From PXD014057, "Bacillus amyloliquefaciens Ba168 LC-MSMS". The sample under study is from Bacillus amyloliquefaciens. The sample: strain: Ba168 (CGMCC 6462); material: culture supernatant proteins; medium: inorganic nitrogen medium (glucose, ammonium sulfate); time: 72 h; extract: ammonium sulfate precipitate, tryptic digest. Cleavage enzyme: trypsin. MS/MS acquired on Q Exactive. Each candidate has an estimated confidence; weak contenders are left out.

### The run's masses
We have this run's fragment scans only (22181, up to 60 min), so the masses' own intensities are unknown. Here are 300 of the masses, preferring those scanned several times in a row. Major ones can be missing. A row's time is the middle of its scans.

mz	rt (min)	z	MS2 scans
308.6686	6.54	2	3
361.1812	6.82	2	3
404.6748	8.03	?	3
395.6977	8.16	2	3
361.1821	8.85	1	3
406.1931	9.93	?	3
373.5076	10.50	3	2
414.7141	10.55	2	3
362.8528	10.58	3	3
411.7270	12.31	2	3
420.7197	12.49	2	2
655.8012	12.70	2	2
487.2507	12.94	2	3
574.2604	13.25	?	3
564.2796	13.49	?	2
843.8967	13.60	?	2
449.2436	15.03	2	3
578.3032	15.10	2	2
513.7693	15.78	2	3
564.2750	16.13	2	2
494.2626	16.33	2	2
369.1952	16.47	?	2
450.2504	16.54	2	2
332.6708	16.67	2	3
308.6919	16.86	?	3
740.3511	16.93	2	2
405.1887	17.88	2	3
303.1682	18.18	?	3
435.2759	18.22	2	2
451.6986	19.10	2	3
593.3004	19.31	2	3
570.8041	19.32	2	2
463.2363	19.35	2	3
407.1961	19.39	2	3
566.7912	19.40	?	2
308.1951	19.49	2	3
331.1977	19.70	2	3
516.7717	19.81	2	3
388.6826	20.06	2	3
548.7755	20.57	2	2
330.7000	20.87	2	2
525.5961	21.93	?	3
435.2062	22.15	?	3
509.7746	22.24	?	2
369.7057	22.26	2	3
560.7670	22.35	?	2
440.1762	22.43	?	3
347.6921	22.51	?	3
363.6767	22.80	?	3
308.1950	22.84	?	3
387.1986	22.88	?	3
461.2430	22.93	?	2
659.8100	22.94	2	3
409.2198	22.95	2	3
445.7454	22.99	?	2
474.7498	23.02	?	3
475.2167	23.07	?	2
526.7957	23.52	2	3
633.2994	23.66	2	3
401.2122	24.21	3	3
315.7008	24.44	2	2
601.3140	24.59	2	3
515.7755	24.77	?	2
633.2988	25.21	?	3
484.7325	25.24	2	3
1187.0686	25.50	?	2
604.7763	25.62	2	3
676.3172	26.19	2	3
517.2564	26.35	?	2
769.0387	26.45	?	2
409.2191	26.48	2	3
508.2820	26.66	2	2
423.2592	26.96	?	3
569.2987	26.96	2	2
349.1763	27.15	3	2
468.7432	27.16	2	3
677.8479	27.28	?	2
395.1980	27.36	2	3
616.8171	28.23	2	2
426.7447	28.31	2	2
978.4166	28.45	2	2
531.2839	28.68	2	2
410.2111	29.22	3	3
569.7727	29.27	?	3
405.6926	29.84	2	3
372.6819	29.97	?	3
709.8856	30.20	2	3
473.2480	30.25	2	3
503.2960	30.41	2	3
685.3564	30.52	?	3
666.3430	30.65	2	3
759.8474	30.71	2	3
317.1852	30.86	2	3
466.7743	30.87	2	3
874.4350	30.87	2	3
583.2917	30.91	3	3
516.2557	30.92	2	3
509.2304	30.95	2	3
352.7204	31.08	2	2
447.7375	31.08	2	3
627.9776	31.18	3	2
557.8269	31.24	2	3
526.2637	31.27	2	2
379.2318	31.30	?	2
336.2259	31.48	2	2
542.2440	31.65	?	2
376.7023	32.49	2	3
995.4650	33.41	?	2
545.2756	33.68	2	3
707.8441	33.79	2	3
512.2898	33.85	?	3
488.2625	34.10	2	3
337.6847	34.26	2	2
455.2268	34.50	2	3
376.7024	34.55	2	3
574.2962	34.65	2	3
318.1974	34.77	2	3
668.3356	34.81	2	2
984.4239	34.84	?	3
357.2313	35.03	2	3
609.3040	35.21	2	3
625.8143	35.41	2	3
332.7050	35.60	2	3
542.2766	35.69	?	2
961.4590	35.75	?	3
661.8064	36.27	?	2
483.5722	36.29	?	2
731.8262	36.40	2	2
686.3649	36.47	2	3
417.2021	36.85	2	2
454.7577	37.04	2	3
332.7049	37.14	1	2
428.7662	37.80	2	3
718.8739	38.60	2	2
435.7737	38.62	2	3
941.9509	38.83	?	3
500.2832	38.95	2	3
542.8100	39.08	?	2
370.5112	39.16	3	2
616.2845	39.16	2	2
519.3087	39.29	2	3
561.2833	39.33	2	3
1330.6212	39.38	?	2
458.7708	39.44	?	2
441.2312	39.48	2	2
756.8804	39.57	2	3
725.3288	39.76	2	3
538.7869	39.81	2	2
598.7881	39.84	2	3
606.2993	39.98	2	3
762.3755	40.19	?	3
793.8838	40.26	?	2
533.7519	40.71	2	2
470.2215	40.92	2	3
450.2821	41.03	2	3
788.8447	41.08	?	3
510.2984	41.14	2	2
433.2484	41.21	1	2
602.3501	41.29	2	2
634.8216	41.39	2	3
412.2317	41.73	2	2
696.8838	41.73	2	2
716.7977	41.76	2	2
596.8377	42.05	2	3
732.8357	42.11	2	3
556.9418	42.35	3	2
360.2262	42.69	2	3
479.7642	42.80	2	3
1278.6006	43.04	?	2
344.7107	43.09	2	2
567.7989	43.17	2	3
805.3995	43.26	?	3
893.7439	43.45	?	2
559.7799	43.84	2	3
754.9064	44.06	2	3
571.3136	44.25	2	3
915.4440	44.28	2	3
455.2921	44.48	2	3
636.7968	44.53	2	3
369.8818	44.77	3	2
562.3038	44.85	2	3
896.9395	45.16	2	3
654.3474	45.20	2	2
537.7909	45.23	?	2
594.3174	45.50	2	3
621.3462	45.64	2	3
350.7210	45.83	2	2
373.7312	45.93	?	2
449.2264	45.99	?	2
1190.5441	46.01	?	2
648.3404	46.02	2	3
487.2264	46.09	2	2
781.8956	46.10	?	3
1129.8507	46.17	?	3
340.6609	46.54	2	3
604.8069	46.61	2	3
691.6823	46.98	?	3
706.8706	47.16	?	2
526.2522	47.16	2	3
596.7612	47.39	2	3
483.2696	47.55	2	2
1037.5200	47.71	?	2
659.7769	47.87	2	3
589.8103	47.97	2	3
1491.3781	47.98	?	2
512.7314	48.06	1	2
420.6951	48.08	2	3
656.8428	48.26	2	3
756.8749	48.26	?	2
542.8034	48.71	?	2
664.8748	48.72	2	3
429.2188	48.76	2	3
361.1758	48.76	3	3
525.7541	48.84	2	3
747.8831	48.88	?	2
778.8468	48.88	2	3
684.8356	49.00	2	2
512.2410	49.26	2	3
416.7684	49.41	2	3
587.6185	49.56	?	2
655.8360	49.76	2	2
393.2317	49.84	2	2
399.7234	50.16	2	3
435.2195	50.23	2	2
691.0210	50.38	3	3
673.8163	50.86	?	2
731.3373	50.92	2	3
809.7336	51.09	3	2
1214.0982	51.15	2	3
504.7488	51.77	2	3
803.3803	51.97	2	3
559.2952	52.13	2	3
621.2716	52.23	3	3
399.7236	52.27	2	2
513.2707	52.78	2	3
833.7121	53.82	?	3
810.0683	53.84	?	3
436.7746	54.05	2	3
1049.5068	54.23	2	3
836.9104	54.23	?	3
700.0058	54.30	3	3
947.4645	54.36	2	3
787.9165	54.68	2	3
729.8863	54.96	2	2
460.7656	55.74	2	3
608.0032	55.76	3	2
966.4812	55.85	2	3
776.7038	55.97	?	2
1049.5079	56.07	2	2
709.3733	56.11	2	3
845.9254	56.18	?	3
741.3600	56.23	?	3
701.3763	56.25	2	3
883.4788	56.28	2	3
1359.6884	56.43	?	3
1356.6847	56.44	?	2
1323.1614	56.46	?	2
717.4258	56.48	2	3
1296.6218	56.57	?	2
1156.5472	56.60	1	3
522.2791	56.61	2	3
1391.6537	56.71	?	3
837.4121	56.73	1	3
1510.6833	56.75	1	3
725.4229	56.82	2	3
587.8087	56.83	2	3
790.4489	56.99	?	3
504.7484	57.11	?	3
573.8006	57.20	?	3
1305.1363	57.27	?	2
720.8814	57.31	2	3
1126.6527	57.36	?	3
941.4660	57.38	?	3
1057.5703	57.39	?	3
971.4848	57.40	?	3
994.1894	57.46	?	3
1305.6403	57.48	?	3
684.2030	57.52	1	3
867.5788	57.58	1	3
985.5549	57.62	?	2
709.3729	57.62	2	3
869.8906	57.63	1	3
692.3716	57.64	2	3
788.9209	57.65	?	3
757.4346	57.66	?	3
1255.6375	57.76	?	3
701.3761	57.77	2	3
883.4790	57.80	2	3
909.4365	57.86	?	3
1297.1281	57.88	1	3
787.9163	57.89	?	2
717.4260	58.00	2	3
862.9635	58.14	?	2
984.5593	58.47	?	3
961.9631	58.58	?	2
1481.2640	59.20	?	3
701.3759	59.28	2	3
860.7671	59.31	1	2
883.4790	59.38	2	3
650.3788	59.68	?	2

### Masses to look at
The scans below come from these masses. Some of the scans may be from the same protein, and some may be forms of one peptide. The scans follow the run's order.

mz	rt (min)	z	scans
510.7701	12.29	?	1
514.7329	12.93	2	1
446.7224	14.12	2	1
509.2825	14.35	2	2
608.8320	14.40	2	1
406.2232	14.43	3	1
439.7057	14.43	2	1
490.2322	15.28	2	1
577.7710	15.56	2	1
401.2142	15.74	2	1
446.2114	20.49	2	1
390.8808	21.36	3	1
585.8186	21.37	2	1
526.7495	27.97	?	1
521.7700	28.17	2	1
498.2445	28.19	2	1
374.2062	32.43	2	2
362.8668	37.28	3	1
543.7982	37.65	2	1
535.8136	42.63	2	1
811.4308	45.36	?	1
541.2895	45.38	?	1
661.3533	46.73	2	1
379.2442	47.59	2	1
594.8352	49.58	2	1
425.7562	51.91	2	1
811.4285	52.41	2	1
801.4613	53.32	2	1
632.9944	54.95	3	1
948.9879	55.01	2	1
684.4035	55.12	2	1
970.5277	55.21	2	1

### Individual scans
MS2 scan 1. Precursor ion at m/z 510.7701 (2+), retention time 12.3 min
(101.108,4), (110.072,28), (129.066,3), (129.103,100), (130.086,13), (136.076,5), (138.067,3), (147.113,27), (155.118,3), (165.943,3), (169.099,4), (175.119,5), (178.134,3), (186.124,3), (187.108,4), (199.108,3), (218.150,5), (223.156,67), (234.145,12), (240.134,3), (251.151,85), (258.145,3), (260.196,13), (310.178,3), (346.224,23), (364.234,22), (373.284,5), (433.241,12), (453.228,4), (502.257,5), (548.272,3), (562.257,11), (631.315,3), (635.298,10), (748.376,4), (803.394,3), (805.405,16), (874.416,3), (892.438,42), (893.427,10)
Fragment matches: 147.11 (y1); 218.15 (y2); 433.24 (y4); 548.27 (y5); 635.30 (y6); 748.38 (y7); 805.41 (y8); 892.44 (y9); 803.39 (b8); 874.42 (b9); 129.10 (y1-H2O); 130.09 (y1-NH3); 199.11 (b2-NH3); 101.11 (a1); 502.26 (p-NH3^2); 240.13 (internal-SGL-H2O); 258.15 (internal-SGL)
Candidate: KSGLSDSQAK
ID confidence: 99%

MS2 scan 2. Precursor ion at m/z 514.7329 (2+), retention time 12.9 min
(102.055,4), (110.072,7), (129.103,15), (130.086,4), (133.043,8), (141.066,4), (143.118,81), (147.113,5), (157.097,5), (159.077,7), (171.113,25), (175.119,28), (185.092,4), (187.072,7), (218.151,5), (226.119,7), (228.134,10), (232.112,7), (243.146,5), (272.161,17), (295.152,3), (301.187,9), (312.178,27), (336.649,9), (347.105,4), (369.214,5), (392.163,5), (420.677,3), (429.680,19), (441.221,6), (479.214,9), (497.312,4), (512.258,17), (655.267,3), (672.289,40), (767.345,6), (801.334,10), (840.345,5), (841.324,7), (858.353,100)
Fragment matches: 175.12 (y1); 312.18 (y2); 441.22 (y3); 512.26 (y4); 672.29 (y5); 336.65 (y5^2); 801.33 (y6); 858.35 (y7); 429.68 (y7^2); 479.21 (y8^2); 171.11 (b2); 228.13 (b3); 295.15 (y2-NH3); 655.27 (y5-NH3); 392.16 (y6-H2O^2); 840.35 (y7-H2O); 841.32 (y7-NH3); 420.68 (y7-H2O^2); 143.12 (a2); 129.10 (internal-VG-CO); 157.10 (internal-VG); 159.08 (internal-GE-CO); 187.07 (internal-GE); 347.11 (internal-GEC[Carbamidomethyl]); 102.06 (immonium E); 110.07 (immonium H); 133.04 (immonium C(cam))
Candidate: AVGEC[Carbamidomethyl]AEHR
ID confidence: 99%

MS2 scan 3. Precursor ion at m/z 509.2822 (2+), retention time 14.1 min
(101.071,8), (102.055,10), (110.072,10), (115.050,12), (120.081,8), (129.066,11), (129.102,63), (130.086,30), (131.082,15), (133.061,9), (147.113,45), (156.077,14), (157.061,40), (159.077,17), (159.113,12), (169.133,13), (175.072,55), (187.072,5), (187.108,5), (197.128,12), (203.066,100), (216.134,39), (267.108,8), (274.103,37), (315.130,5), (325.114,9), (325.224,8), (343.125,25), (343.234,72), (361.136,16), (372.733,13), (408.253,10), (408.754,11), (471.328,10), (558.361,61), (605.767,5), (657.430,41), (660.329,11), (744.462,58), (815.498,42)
Fragment matches: 147.11 (y1); 343.23 (y3); 471.33 (y4); 558.36 (y5); 657.43 (y6); 744.46 (y7); 372.73 (y7^2); 815.50 (y8); 408.25 (y8^2); 203.07 (b2); 274.10 (b3); 361.14 (b4); 129.10 (y1-H2O); 130.09 (y1-NH3); 325.22 (y3-H2O); 343.13 (b4-H2O); 175.07 (a2); 131.08 (internal-AS-CO); 159.08 (internal-AS); 159.11 (internal-SV-CO); 169.13 (internal-PV-CO); 187.07 (internal-DA); 187.11 (internal-SV); 197.13 (internal-PV); 216.13 (internal-SK); 408.75 (y8^2 isotope)
Candidate: SDASVSKPVK
ID confidence: 99%

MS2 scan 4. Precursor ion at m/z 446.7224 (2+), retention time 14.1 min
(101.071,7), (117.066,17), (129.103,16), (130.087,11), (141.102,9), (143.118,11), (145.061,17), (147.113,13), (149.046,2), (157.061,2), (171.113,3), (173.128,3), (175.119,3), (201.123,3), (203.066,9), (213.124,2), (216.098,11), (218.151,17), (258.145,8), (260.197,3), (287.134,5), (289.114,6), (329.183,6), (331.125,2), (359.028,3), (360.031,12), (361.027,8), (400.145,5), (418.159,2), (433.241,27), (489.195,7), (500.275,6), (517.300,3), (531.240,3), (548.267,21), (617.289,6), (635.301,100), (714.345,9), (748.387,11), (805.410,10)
Compared with scan 1, this peptide measures about 128.10 Da lighter. Recurring here: that scan's y1, y2, y4, y5, y6, y7 and y8.
Fragment matches: 147.11 (y1); 218.15 (y2); 433.24 (y4); 548.27 (y5); 635.30 (y6); 748.39 (y7); 805.41 (y8); 145.06 (b2); 258.15 (b3); 129.10 (y1-H2O); 130.09 (y1-NH3); 201.12 (y2-NH3); 329.18 (y3-NH3); 531.24 (y5-NH3); 617.29 (y6-H2O); 117.07 (a2); 143.12 (internal-GL-CO); 171.11 (internal-GL); 203.07 (internal-SD); 216.10 (internal-SQ); 287.13 (internal-SQA); 331.13 (internal-DSQ); 418.16 (internal-SDSQ); 101.07 (immonium Q)
Candidate: SGLSDSQAK
ID confidence: 99%

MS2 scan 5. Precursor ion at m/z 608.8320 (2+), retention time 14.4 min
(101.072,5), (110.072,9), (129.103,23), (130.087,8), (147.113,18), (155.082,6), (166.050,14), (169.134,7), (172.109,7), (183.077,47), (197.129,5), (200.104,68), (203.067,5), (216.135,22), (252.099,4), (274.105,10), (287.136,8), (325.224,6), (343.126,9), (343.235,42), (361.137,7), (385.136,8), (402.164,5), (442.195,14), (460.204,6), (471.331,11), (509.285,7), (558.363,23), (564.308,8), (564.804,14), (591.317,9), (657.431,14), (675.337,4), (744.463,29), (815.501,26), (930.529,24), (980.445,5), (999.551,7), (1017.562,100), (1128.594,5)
Against scan 3, the neutral mass is about 199.10 Da heavier. Recurring here: scan 3's y1, y3, y4, y5, y6, y7 and y8. Moved by the same mass: that scan's b2 to 402.16 (b4 here).
Fragment matches: 147.11 (y1); 343.24 (y3); 471.33 (y4); 558.36 (y5); 657.43 (y6); 744.46 (y7); 815.50 (y8); 930.53 (y9); 1017.56 (y10); 509.29 (y10^2); 200.10 (b2); 287.14 (b3); 402.16 (b4); 129.10 (y1-H2O); 130.09 (y1-NH3); 325.22 (y3-H2O); 999.55 (y10-H2O); 1128.59 (y11-NH3); 564.31 (y11-H2O^2); 564.80 (y11-NH3^2); 183.08 (b2-NH3); 385.14 (b4-NH3); 172.11 (a2); 169.13 (internal-PV-CO); 197.13 (internal-PV); 203.07 (internal-SD); 216.14 (internal-SK); 274.11 (internal-SDA); 361.14 (internal-SDAS); 101.07 (immonium Q)
Candidate: AQSDASVSKPVK
ID confidence: 99%

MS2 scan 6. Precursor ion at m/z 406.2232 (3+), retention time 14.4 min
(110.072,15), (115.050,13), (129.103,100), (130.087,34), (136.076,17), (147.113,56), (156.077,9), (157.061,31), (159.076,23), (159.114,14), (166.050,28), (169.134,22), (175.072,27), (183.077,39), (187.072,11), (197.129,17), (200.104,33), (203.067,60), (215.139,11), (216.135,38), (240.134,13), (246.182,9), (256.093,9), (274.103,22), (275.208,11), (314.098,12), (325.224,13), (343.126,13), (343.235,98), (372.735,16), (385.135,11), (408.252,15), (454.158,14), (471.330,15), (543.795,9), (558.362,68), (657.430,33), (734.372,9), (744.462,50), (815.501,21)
The same neutral mass as scan 5, at another charge and at about the same time. The peaks in common include scan 5's b2, y1, y3, y4, y5, y6, y7 and y8.
Fragment matches: 147.11 (y1); 246.18 (y2); 343.24 (y3); 471.33 (y4); 558.36 (y5); 657.43 (y6); 744.46 (y7); 372.74 (y7^2); 815.50 (y8); 408.25 (y8^2); 200.10 (b2); 129.10 (y1-H2O); 130.09 (y1-NH3); 325.22 (y3-H2O); 183.08 (b2-NH3); 385.14 (b4-NH3); 159.08 (internal-AS); 169.13 (internal-PV-CO); 175.07 (internal-SD-CO); 187.07 (internal-DA); 197.13 (internal-PV); 203.07 (internal-SD); 216.14 (internal-SK); 256.09 (internal-SDA-H2O); 274.10 (internal-SDA)
Candidate: AQSDASVSKPVK
ID confidence: 99%

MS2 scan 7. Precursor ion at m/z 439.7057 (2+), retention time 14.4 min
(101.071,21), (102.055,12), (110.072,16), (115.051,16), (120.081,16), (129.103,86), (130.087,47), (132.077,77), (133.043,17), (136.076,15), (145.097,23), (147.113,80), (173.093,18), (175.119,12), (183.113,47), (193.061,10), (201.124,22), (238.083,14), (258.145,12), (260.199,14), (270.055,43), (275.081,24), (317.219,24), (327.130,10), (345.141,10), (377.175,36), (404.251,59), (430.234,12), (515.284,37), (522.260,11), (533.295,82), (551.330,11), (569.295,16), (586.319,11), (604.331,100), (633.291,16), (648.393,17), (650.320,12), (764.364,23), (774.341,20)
Fragment matches: 147.11 (y1); 260.20 (y2); 317.22 (y3); 404.25 (y4); 533.30 (y5); 604.33 (y6); 764.36 (y7); 275.08 (b2); 129.10 (y1-H2O); 130.09 (y1-NH3); 515.28 (y5-H2O); 258.15 (y5-H2O^2); 586.32 (y6-H2O); 345.14 (internal-AESG); 102.06 (immonium E); 133.04 (immonium C(cam))
Candidate: NC[Carbamidomethyl]AESGIK
ID confidence: 99%

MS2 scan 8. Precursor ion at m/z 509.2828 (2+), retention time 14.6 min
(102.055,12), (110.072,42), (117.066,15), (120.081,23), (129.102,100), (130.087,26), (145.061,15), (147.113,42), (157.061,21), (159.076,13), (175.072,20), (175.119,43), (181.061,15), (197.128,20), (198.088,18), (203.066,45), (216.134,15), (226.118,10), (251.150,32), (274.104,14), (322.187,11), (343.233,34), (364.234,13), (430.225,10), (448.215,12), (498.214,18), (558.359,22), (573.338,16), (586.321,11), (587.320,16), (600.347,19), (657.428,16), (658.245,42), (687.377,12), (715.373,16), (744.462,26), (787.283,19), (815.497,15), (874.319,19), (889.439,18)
Same precursor as scan 3. The peaks in common include scan 3's b2, b3, y1, y3, y5, y6, y7 and y8.
Fragment matches: 147.11 (y1); 343.23 (y3); 558.36 (y5); 657.43 (y6); 744.46 (y7); 815.50 (y8); 203.07 (b2); 274.10 (b3); 129.10 (y1-H2O); 130.09 (y1-NH3); 175.07 (a2)
Candidate: SDASVSKPVK
ID confidence: 99%

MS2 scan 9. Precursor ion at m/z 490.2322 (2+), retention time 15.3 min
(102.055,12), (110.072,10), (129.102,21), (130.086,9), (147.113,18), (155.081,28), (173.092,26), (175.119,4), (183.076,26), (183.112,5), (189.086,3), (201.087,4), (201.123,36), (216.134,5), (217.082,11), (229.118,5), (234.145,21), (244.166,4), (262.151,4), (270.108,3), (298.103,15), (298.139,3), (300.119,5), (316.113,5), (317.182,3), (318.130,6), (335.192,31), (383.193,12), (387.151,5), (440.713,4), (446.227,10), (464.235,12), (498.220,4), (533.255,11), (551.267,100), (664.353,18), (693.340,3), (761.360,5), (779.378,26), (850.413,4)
Fragment matches: 147.11 (y1); 234.15 (y2); 335.19 (y3); 464.24 (y4); 551.27 (y5); 664.35 (y6); 779.38 (y7); 850.41 (y8); 201.09 (b2); 316.11 (b3); 129.10 (y1-H2O); 130.09 (y1-NH3); 216.13 (y2-H2O); 317.18 (y3-H2O); 446.23 (y4-H2O); 533.26 (y5-H2O); 761.36 (y7-H2O); 183.08 (b2-H2O); 298.10 (b3-H2O); 498.22 (b5-H2O); 102.06 (a1); 173.09 (a2); 183.11 (internal-IS-H2O); 189.09 (internal-TS); 201.12 (internal-IS); 217.08 (internal-SE); 229.12 (internal-DI); 300.12 (internal-SET-H2O); 318.13 (internal-SET)
Candidate: EADISETSK
ID confidence: 99%

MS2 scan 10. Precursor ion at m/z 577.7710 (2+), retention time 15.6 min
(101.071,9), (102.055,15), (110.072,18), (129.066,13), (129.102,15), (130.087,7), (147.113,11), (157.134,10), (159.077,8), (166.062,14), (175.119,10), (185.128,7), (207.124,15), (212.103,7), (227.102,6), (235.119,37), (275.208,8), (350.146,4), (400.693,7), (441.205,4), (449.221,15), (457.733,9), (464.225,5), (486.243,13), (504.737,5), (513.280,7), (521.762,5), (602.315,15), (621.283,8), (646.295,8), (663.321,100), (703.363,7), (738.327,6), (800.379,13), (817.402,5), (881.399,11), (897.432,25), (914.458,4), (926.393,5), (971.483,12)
Fragment matches: 175.12 (y1); 663.32 (y5); 800.38 (y6); 400.69 (y6^2); 897.43 (y7); 449.22 (y7^2); 129.07 (b2); 646.30 (y5-NH3); 504.74 (y8-H2O^2); 101.07 (a2); 207.12 (internal-PH-CO); 212.10 (internal-PN); 227.10 (internal-EP); 235.12 (internal-PH); 102.06 (immonium E); 110.07 (immonium H)
Candidate: GAEPHPNYNR
ID confidence: 99%

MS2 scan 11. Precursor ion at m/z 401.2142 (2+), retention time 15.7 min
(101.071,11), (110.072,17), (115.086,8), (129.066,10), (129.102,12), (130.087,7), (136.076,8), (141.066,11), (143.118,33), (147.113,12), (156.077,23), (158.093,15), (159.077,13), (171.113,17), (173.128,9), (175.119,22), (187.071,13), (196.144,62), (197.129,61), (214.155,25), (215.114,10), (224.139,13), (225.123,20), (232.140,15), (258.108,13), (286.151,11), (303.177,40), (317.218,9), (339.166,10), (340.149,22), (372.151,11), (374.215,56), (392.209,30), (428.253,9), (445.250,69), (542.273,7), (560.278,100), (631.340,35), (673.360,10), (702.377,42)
Fragment matches: 175.12 (y1); 232.14 (y2); 303.18 (y3); 374.22 (y4); 445.25 (y5); 560.28 (y6); 673.36 (y7); 158.09 (y1-NH3); 215.11 (y2-NH3); 286.15 (y3-NH3); 542.27 (y6-H2O); 224.14 (b2-H2O); 225.12 (b2-NH3); 339.17 (b3-H2O); 340.15 (b3-NH3); 101.07 (a1); 214.16 (a2); 392.21 (p-H2O^2); 129.07 (internal-AG); 159.08 (internal-DA-CO); 187.07 (internal-DA); 258.11 (internal-DAA)
Candidate: QLDAAAGR
ID confidence: 99%

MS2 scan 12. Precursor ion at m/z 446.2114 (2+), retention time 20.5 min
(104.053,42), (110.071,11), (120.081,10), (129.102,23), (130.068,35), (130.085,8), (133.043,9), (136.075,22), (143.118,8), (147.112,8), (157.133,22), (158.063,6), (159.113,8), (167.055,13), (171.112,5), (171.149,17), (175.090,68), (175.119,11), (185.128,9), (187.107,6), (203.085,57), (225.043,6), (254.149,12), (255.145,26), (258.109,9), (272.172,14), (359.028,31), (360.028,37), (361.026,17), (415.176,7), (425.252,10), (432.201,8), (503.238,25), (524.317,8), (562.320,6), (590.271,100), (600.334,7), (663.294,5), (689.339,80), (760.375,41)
Fragment matches: 175.12 (y1); 272.17 (y2); 432.20 (y3); 503.24 (y4); 590.27 (y5); 689.34 (y6); 760.38 (y7); 203.09 (b2); 255.15 (y2-NH3); 415.18 (y3-NH3); 175.09 (a2); 143.12 (internal-AV-CO); 159.11 (internal-VS-CO); 171.11 (internal-AV); 187.11 (internal-VS); 104.05 (immonium M); 133.04 (immonium C(cam))
Candidate: MAVSAC[Carbamidomethyl]PR
ID confidence: 99%

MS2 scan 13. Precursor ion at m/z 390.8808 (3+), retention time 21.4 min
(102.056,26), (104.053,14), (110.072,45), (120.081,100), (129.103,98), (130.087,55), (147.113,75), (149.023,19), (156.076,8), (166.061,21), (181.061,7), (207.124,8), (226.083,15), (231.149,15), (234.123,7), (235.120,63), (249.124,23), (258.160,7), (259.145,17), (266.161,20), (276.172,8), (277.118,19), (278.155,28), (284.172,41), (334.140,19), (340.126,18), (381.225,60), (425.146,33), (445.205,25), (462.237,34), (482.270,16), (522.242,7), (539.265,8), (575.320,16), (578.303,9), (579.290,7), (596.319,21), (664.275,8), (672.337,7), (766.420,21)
Fragment matches: 147.11 (y1); 284.17 (y2); 381.23 (y3); 482.27 (y4); 596.32 (y5); 766.42 (y7); 276.17 (b2); 462.24 (b4); 575.32 (b5); 129.10 (y1-H2O); 130.09 (y1-NH3); 266.16 (y2-H2O); 578.30 (y5-H2O); 579.29 (y5-NH3); 258.16 (b2-H2O); 259.15 (b2-NH3); 445.21 (b4-NH3); 672.34 (b6-NH3); 207.12 (internal-PH-CO); 235.12 (internal-PH); 249.12 (internal-FE-CO); 277.12 (internal-FE); 334.14 (internal-FEG); 102.06 (immonium E); 110.07 (immonium H); 120.08 (immonium F)
Candidate: KFEGLNTPHK
ID confidence: 99%

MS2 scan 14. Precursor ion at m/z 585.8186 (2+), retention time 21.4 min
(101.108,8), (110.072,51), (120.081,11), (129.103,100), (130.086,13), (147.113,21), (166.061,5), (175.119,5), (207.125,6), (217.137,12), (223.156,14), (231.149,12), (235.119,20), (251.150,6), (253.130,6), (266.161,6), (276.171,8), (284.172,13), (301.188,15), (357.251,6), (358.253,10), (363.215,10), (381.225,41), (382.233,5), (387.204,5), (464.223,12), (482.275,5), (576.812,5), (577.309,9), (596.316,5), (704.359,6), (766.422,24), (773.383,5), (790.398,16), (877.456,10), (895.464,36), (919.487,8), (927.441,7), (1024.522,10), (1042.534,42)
Same neutral mass as scan 13, in a different charge state and at about the same time. Shared peaks include that scan's b2, y1, y2, y3, y4, y5 and y7.
Fragment matches: 147.11 (y1); 284.17 (y2); 381.23 (y3); 482.28 (y4); 596.32 (y5); 766.42 (y7); 895.46 (y8); 1042.53 (y9); 276.17 (b2); 1024.52 (b9); 129.10 (y1-H2O); 130.09 (y1-NH3); 266.16 (y2-H2O); 363.22 (y3-H2O); 877.46 (y8-H2O); 387.20 (b3-H2O); 773.38 (b7-NH3); 101.11 (a1); 576.81 (p-H2O^2); 577.31 (p-NH3^2); 207.13 (internal-PH-CO); 235.12 (internal-PH); 110.07 (immonium H); 120.08 (immonium F)
Candidate: KFEGLNTPHK
ID confidence: 99%

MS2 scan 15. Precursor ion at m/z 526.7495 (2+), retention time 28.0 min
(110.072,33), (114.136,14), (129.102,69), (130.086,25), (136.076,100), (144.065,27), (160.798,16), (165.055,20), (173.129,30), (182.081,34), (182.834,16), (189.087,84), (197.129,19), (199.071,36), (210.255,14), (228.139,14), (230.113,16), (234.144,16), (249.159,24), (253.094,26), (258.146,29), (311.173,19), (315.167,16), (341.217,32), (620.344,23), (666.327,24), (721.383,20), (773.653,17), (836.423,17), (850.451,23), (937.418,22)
Fragment matches: 234.14 (y2); 620.34 (y6); 721.38 (y7); 836.42 (y8); 129.10 (y1-H2O); 130.09 (y1-NH3); 199.07 (b2-H2O); 189.09 (a2); 230.11 (internal-AAS)
Candidate: DTDTMLAASK
ID confidence: 90%

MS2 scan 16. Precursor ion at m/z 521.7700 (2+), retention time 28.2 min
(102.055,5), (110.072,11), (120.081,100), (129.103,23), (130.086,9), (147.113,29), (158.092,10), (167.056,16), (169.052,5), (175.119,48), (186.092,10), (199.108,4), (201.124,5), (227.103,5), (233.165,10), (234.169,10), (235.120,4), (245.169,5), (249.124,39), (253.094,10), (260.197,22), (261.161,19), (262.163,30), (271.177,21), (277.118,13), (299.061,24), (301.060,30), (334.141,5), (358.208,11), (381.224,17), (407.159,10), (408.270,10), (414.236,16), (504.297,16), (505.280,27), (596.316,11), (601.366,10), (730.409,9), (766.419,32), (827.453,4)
Relative to scan 13, the neutral mass is about 128.10 Da lighter. Shared peaks include scan 13's y1, y3, y5 and y7. Shifted by that mass: that scan's b4 to 334.14 (b3 here).
Fragment matches: 147.11 (y1); 381.22 (y3); 596.32 (y5); 766.42 (y7); 277.12 (b2); 334.14 (b3); 129.10 (y1-H2O); 130.09 (y1-NH3); 249.12 (a2); 102.06 (immonium E); 110.07 (immonium H); 120.08 (immonium F)
Candidate: FEGLNTPHK
ID confidence: 99%

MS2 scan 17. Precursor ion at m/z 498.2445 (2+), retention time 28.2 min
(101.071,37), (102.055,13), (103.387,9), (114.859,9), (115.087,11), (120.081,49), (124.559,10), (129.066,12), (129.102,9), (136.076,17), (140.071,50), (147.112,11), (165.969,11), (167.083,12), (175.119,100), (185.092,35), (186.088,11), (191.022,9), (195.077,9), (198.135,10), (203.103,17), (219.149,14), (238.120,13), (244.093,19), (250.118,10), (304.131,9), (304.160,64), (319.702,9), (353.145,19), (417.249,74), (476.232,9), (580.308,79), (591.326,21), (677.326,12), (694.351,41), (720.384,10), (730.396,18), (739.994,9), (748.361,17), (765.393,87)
Fragment matches: 175.12 (y1); 304.16 (y2); 417.25 (y3); 580.31 (y4); 694.35 (y5); 765.39 (y6); 677.33 (y5-NH3); 748.36 (y6-NH3); 102.06 (a1); 203.10 (a2); 186.09 (internal-AN); 136.08 (immonium Y)
Candidate: ETANYLER
ID confidence: 99%

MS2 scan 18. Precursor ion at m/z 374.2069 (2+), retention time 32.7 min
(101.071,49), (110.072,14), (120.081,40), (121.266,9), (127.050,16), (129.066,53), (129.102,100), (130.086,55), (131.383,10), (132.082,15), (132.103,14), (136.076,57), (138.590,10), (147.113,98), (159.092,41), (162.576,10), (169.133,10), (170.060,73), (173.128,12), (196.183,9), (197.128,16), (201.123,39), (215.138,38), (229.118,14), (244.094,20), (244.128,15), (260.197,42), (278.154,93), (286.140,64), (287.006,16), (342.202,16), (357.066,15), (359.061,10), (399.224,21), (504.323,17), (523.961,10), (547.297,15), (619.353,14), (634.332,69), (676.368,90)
Fragment matches: 147.11 (y1); 278.15 (y2); 504.32 (y4); 619.35 (y5); 676.37 (y6); 129.07 (b2); 244.09 (b3); 129.10 (y1-H2O); 130.09 (y1-NH3); 101.07 (a2); 286.14 (internal-GDL); 342.20 (internal-DLL); 399.22 (internal-GDLL)
Candidate: AGDLLMK
ID confidence: 98%

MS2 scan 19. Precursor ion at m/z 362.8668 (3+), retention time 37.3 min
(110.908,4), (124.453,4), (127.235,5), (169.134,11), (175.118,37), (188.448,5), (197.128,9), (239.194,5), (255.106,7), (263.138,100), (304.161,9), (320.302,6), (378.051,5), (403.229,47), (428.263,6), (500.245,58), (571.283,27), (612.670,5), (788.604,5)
Fragment matches: 175.12 (y1); 304.16 (y2); 403.23 (y3); 500.25 (b4); 571.28 (b5); 255.11 (b2-NH3)
Candidate: DRLDAIVER
ID confidence: 99%

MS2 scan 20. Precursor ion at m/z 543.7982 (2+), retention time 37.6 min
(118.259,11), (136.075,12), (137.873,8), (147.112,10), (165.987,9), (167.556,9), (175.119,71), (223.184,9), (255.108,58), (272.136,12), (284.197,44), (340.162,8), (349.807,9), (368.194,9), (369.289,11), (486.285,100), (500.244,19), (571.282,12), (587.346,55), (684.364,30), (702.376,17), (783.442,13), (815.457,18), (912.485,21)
The same neutral mass as scan 19, in a different charge state and at about the same time. The peaks in common include that scan's b4, b5 and y1.
Fragment matches: 175.12 (y1); 587.35 (y5); 702.38 (y6); 815.46 (y7); 486.29 (y8^2); 272.14 (b2); 500.24 (b4); 571.28 (b5); 684.36 (b6); 783.44 (b7); 912.49 (b8); 255.11 (b2-NH3); 368.19 (b3-NH3); 284.20 (internal-AIV)
Candidate: DRLDAIVER
ID confidence: 99%

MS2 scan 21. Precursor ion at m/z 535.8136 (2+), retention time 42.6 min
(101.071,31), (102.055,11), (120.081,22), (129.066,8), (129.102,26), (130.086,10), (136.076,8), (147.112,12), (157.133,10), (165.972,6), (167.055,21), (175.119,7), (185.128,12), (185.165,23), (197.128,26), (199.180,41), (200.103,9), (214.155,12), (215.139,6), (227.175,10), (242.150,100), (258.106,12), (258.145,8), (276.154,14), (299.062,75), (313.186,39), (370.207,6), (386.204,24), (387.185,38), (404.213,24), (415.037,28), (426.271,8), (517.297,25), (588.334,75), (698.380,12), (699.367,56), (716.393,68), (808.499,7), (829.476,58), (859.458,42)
Fragment matches: 147.11 (y1); 276.15 (y2); 404.21 (y3); 517.30 (y4); 588.33 (y5); 716.39 (y6); 829.48 (y7); 129.07 (b2); 242.15 (b3); 129.10 (y1-H2O); 130.09 (y1-NH3); 258.15 (y2-H2O); 386.20 (y3-H2O); 387.19 (y3-NH3); 698.38 (y6-H2O); 699.37 (y6-NH3); 101.07 (a2); 214.16 (a3); 157.13 (internal-AI-CO); 185.13 (internal-AI); 199.18 (internal-II-CO); 200.10 (internal-QA); 227.18 (internal-II); 258.11 (internal-QE); 313.19 (internal-IQA); 426.27 (internal-AIIQ); 102.06 (immonium E)
Candidate: GAIIQAIQEK
ID confidence: 99%

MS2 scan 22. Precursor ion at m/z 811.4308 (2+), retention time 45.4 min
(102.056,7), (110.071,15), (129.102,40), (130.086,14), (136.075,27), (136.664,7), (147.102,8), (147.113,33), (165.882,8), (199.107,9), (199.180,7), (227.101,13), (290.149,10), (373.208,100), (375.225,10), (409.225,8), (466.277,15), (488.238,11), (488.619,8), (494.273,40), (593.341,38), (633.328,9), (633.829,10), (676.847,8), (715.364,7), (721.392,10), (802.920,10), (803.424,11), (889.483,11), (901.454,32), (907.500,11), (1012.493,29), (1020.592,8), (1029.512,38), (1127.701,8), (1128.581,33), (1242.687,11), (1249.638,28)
Fragment matches: 147.11 (y1); 373.21 (y3); 488.24 (y4); 715.36 (y6); 901.45 (y8); 1029.51 (y9); 1128.58 (y10); 633.33 (y11^2); 676.85 (y12^2); 494.27 (b5); 593.34 (b6); 721.39 (b7); 907.50 (b9); 1020.59 (b10); 1249.64 (b12); 130.09 (y1-NH3); 1012.49 (y9-NH3); 889.48 (b9-H2O); 129.10 (a2); 466.28 (a5); 802.92 (p-NH3^2); 199.11 (internal-PE-CO); 227.10 (internal-PE); 102.06 (immonium E); 110.07 (immonium H); 633.83 (y11^2 isotope); 803.42 (p-NH3^2 isotope)
Candidate: VGLSHVQSVLNDPEK
ID confidence: 99%

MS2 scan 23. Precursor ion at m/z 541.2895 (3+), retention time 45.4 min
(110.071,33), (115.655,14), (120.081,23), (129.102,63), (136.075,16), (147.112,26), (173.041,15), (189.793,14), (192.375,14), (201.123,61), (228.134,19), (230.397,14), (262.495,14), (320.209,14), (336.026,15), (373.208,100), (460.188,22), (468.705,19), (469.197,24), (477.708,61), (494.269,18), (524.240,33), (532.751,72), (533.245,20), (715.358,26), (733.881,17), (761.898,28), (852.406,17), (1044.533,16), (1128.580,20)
Same neutral mass as scan 22, in a different charge state and at about the same time. The peaks in common include scan 22's b5, y1, y3, y6 and y10.
Fragment matches: 147.11 (y1); 373.21 (y3); 715.36 (y6); 1128.58 (y10); 761.90 (y14^2); 494.27 (b5); 129.10 (a2); 110.07 (immonium H)
Candidate: VGLSHVQSVLNDPEK
ID confidence: 90%

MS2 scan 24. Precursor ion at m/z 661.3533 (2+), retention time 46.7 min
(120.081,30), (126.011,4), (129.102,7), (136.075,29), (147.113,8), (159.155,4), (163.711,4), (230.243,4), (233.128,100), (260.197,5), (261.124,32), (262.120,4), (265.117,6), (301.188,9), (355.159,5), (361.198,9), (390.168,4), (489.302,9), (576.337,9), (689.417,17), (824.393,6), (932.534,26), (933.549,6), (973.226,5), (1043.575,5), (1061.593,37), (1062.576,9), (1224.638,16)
Fragment matches: 147.11 (y1); 260.20 (y2); 489.30 (y4); 576.34 (y5); 689.42 (y6); 932.53 (y9); 1061.59 (y10); 1224.64 (y11); 261.12 (b2); 390.17 (b3); 129.10 (y1-H2O); 1043.58 (y10-H2O); 233.13 (a2); 136.08 (immonium Y)
Candidate: PYEGSVLSTQLK
ID confidence: 99%

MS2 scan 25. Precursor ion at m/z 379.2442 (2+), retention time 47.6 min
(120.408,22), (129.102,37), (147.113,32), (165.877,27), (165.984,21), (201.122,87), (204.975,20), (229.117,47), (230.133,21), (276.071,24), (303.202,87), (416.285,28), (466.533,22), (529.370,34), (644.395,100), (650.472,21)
Fragment matches: 147.11 (y1); 303.20 (y3); 416.29 (y4); 529.37 (y5); 644.40 (y6); 229.12 (b2); 129.10 (y1-H2O); 201.12 (a2)
Candidate: IDLIGVK
ID confidence: 99%

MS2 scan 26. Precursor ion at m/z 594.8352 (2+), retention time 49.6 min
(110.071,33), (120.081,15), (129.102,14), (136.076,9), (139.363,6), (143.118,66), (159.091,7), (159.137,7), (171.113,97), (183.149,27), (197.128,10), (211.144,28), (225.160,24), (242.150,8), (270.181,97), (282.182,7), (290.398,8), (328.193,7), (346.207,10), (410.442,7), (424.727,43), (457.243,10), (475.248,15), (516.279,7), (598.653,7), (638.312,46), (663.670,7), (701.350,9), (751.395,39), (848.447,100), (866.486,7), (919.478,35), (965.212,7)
Fragment matches: 346.21 (y3); 475.25 (y4); 638.31 (y5); 751.40 (y6); 848.45 (y7); 424.73 (y7^2); 919.48 (y8); 171.11 (b2); 270.18 (b3); 129.10 (y1-H2O); 457.24 (y4-H2O); 143.12 (a2); 183.15 (internal-PL-CO); 211.14 (internal-PL); 282.18 (internal-APL); 136.08 (immonium Y)
Candidate: GLVAPLYEQAK
ID confidence: 99%

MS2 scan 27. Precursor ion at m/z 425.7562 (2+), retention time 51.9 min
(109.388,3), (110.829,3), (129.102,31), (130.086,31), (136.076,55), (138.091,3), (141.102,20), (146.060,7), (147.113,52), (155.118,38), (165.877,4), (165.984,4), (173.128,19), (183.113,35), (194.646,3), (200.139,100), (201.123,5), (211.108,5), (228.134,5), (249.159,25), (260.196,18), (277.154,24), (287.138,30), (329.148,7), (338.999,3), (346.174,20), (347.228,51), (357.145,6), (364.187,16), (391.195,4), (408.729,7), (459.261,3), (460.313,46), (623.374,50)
Fragment matches: 147.11 (y1); 260.20 (y2); 347.23 (y3); 460.31 (y4); 623.37 (y5); 228.13 (b2); 391.20 (b3); 129.10 (y1-H2O); 130.09 (y1-NH3); 211.11 (b2-NH3); 200.14 (a2); 173.13 (internal-LS-CO); 183.11 (internal-LS-H2O); 201.12 (internal-LS); 249.16 (internal-LY-CO); 277.15 (internal-LY); 346.17 (internal-YLS-H2O); 364.19 (internal-YLS); 136.08 (immonium Y)
Candidate: NLYLSLK
ID confidence: 99%

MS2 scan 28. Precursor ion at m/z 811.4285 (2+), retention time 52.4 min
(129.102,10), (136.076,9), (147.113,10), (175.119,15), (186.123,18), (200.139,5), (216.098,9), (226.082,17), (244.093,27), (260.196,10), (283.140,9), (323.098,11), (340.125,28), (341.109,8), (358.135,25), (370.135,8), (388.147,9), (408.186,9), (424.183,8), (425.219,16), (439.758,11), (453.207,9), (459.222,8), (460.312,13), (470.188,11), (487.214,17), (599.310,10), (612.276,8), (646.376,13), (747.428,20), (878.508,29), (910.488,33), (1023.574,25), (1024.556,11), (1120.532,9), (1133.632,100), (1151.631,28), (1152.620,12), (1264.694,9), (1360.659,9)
Fragment matches: 147.11 (y1); 260.20 (y2); 460.31 (y4); 646.38 (y6); 747.43 (y7); 910.49 (y8); 1023.57 (y9); 1151.63 (y10); 244.09 (b2); 358.14 (b3); 129.10 (y1-H2O); 226.08 (b2-H2O); 340.13 (b3-H2O); 341.11 (b3-NH3); 453.21 (b4-H2O); 216.10 (a2); 136.08 (immonium Y)
Candidate: ENNIQLYTGETVIK
ID confidence: 99%

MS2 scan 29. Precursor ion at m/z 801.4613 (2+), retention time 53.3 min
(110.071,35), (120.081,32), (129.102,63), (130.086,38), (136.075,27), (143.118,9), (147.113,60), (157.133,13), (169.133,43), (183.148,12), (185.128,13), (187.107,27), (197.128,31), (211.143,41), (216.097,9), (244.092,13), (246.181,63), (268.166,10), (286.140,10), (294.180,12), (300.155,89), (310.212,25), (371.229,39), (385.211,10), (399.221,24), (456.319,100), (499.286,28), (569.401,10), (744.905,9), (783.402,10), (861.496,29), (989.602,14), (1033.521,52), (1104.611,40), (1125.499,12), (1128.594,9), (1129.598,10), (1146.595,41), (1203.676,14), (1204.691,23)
Fragment matches: 147.11 (y1); 246.18 (y2); 456.32 (y4); 569.40 (y5); 861.50 (y7); 989.60 (y8); 1104.61 (y9); 1203.68 (y10); 744.91 (y13^2); 185.13 (b2); 300.16 (b3); 399.22 (b4); 1033.52 (b9); 1146.60 (b10); 129.10 (y1-H2O); 130.09 (y1-NH3); 1128.59 (b10-H2O); 1129.60 (b10-NH3); 157.13 (a2); 371.23 (a4); 183.15 (internal-IP-CO); 211.14 (internal-IP); 286.14 (internal-ADV); 310.21 (internal-PLV); 385.21 (internal-ADVV); 136.08 (immonium Y)
Candidate: IADVVDKYEIPLVK
ID confidence: 99%

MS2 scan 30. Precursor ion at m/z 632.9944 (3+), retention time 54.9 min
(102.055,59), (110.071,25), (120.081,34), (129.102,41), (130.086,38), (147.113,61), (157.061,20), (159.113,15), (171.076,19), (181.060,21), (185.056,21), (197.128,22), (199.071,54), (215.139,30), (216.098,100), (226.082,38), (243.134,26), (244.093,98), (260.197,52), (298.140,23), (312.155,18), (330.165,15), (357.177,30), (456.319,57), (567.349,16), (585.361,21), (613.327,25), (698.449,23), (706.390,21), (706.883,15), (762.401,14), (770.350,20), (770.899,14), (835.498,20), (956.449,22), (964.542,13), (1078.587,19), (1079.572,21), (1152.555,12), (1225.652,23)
Fragment matches: 147.11 (y1); 260.20 (y2); 456.32 (y4); 585.36 (y5); 698.45 (y6); 835.50 (y7); 964.54 (y8); 1078.59 (y9); 1225.65 (y10); 613.33 (y10^2); 706.39 (y12^2); 770.90 (y13^2); 244.09 (b2); 357.18 (b3); 129.10 (y1-H2O); 130.09 (y1-NH3); 567.35 (y5-H2O); 762.40 (y13-NH3^2); 226.08 (b2-H2O); 216.10 (a2); 197.13 (internal-PV); 215.14 (internal-EL-CO); 243.13 (internal-EL); 312.16 (internal-LES-H2O); 330.17 (internal-LES); 102.06 (immonium E); 110.07 (immonium H); 120.08 (immonium F)
Candidate: NELESVFNQ[Deamidated]HIEPVLK
ID confidence: 60%
Other contenders: NELESVFN[Deamidated]QHIEPVLK (confidence 35%)
The fragments leave the site open.

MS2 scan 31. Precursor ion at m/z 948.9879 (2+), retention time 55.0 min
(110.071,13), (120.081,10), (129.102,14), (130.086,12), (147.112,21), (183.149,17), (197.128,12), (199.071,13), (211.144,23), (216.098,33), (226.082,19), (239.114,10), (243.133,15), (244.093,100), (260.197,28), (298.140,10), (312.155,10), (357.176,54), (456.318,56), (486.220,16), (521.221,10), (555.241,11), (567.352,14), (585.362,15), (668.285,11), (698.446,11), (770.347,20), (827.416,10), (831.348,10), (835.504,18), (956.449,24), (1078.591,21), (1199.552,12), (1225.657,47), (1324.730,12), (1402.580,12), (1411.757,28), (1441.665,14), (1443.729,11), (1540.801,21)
Fragment matches: 147.11 (y1); 260.20 (y2); 456.32 (y4); 585.36 (y5); 698.45 (y6); 835.50 (y7); 1078.59 (y9); 1225.66 (y10); 1324.73 (y11); 1411.76 (y12); 1540.80 (y13); 244.09 (b2); 357.18 (b3); 486.22 (b4); 1441.67 (b12); 129.10 (y1-H2O); 130.09 (y1-NH3); 567.35 (y5-H2O); 226.08 (b2-H2O); 555.24 (b5-H2O); 216.10 (a2); 197.13 (internal-PV); 243.13 (internal-EL); 110.07 (immonium H); 120.08 (immonium F)
Candidate: NELESVFN[Deamidated]QHIEPVLK
ID confidence: 75%
Other contenders: NELESVFNQ[Deamidated]HIEPVLK (confidence 20%)
The fragments leave the site open.

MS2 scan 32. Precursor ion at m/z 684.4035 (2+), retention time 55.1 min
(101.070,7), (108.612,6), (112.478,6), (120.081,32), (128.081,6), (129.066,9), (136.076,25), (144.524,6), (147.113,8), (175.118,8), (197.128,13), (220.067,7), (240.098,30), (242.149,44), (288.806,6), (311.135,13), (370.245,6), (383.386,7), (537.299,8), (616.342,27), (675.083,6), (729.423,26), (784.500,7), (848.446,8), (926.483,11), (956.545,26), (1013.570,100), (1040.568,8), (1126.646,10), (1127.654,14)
Fragment matches: 175.12 (y1); 616.34 (y6); 729.42 (y7); 956.55 (y10); 1013.57 (y11); 1126.65 (y12); 242.15 (b3); 1127.65 (y12 isotope)
Candidate: AAVIGGGLLGLEAAR
ID confidence: 90%

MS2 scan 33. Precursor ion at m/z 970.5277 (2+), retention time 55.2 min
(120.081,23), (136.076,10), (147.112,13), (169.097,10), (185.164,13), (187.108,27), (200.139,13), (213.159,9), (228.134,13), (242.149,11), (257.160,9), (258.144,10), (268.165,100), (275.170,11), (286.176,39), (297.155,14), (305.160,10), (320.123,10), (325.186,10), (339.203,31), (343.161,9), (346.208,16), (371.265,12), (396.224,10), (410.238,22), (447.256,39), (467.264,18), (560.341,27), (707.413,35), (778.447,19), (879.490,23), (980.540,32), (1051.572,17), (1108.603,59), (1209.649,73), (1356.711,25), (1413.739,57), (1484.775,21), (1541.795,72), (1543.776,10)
Fragment matches: 147.11 (y1); 275.17 (y2); 346.21 (y3); 447.26 (y4); 560.34 (y5); 707.41 (y6); 778.45 (y7); 879.49 (y8); 980.54 (y9); 1051.57 (y10); 1108.60 (y11); 1209.65 (y12); 1356.71 (y13); 1413.74 (y14); 1484.78 (y15); 1541.80 (y16); 187.11 (b2); 286.18 (b3); 257.16 (y2-H2O); 258.14 (y2-NH3); 169.10 (b2-H2O); 268.17 (b3-H2O); 185.16 (internal-VI-CO); 213.16 (internal-VI); 242.15 (internal-IGA); 120.08 (immonium F)
Candidate: VSVIGAGFTGATTAFLTAQK
ID confidence: 99%

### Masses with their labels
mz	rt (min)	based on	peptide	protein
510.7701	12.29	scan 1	KSGLSDSQAK	Uncharacterized protein (A0AAP3YGA9)
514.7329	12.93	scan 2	AVGEC[Carbamidomethyl]AEHR	Nitrite reductase [NAD(P)H] large subunit (A0A5P6A642)
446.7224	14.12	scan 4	SGLSDSQAK	Uncharacterized protein (A0AAP3YGA9)
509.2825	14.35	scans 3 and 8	SDASVSKPVK	Uncharacterized protein (A0AAP3YGA9)
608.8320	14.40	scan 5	AQSDASVSKPVK	Uncharacterized protein (A0AAP3YGA9)
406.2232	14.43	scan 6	AQSDASVSKPVK	Uncharacterized protein (A0AAP3YGA9)
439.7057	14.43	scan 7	NC[Carbamidomethyl]AESGIK	Nitrite reductase [NAD(P)H] large subunit (A0A5P6A642)
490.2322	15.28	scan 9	EADISETSK	Nitrite reductase [NAD(P)H] large subunit (A0A5P6A642)
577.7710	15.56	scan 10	GAEPHPNYNR	Nitrite reductase [NAD(P)H] large subunit (A0A5P6A642)
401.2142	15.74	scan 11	QLDAAAGR	Nitrite reductase [NAD(P)H] large subunit (A0A5P6A642)
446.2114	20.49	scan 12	MAVSAC[Carbamidomethyl]PR	Nitrite reductase [NAD(P)H] large subunit (A0A5P6A642)
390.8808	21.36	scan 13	KFEGLNTPHK	Nitrite reductase [NAD(P)H] large subunit (A0A5P6A642)
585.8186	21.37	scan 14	KFEGLNTPHK	Nitrite reductase [NAD(P)H] large subunit (A0A5P6A642)
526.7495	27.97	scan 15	DTDTMLAASK	Nitrite reductase [NAD(P)H] large subunit (A0A5P6A642)
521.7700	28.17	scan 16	FEGLNTPHK	Nitrite reductase [NAD(P)H] large subunit (A0A5P6A642)
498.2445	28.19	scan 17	ETANYLER	Nitrite reductase [NAD(P)H] large subunit (A0A5P6A642)
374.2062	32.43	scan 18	AGDLLMK	Nitrite reductase [NAD(P)H] large subunit (A0A5P6A642)
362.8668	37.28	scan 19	DRLDAIVER	mdh
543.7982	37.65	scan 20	DRLDAIVER	mdh
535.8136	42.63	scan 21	GAIIQAIQEK	Nitrite reductase [NAD(P)H] large subunit (A0A5P6A642)
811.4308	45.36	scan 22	VGLSHVQSVLNDPEK	Nitrite reductase [NAD(P)H] large subunit (A0A5P6A642)
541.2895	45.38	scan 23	VGLSHVQSVLNDPEK	Nitrite reductase [NAD(P)H] large subunit (A0A5P6A642)
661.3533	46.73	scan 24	PYEGSVLSTQLK	Nitrite reductase [NAD(P)H] large subunit (A0A5P6A642)
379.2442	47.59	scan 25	IDLIGVK	Nitrite reductase [NAD(P)H] large subunit (A0A5P6A642)
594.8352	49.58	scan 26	GLVAPLYEQAK	Nitrite reductase [NAD(P)H] large subunit (A0A5P6A642)
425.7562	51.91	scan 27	NLYLSLK	Uncharacterized protein (A0AAP3YGA9)
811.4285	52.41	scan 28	ENNIQLYTGETVIK	Nitrite reductase [NAD(P)H] large subunit (A0A5P6A642)
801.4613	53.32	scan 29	IADVVDKYEIPLVK	Nitrite reductase [NAD(P)H] large subunit (A0A5P6A642)
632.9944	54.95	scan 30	NELESVFNQ[Deamidated]HIEPVLK (site uncertain)	Uncharacterized protein (A0AAP3YGA9)
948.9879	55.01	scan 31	NELESVFN[Deamidated]QHIEPVLK (site uncertain)	Uncharacterized protein (A0AAP3YGA9)
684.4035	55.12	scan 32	AAVIGGGLLGLEAAR	Nitrite reductase [NAD(P)H] large subunit (A0A5P6A642)
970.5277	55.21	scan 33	VSVIGAGFTGATTAFLTAQK	mdh

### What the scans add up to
- Scans 1, 3, 4, 5, 6, 8, 27, 30 and 31: 6 peptides of Uncharacterized protein (PV946_15865, A0AAP3YGA9). These scans cover residues 106-117, 144-159 and 176-192 of its 205 residues.
- Scans 2, 7, 9, 10, 11, 12, 13, 14, 15, 16, 17, 18, 21, 22, 23, 24, 25, 26, 28, 29 and 32: 19 peptides of Nitrite reductase [NAD(P)H] large subunit (H2O1_2825, A0A5P6A642). These scans cover residues 36-45, 71-84, 134-143, 148-162, 184-191, 274-282, 287-297, 310-321, 384-392, 426-435, 580-593, 600-606, 658-667, 670-685, 710-716, 736-743 and 751-765 of its 815 residues.
- Scans 19, 20 and 33: 2 peptides of Malate dehydrogenase (mdh, A0A0D7XU36). These scans cover residues 8-27 and 205-213 of its 312 residues.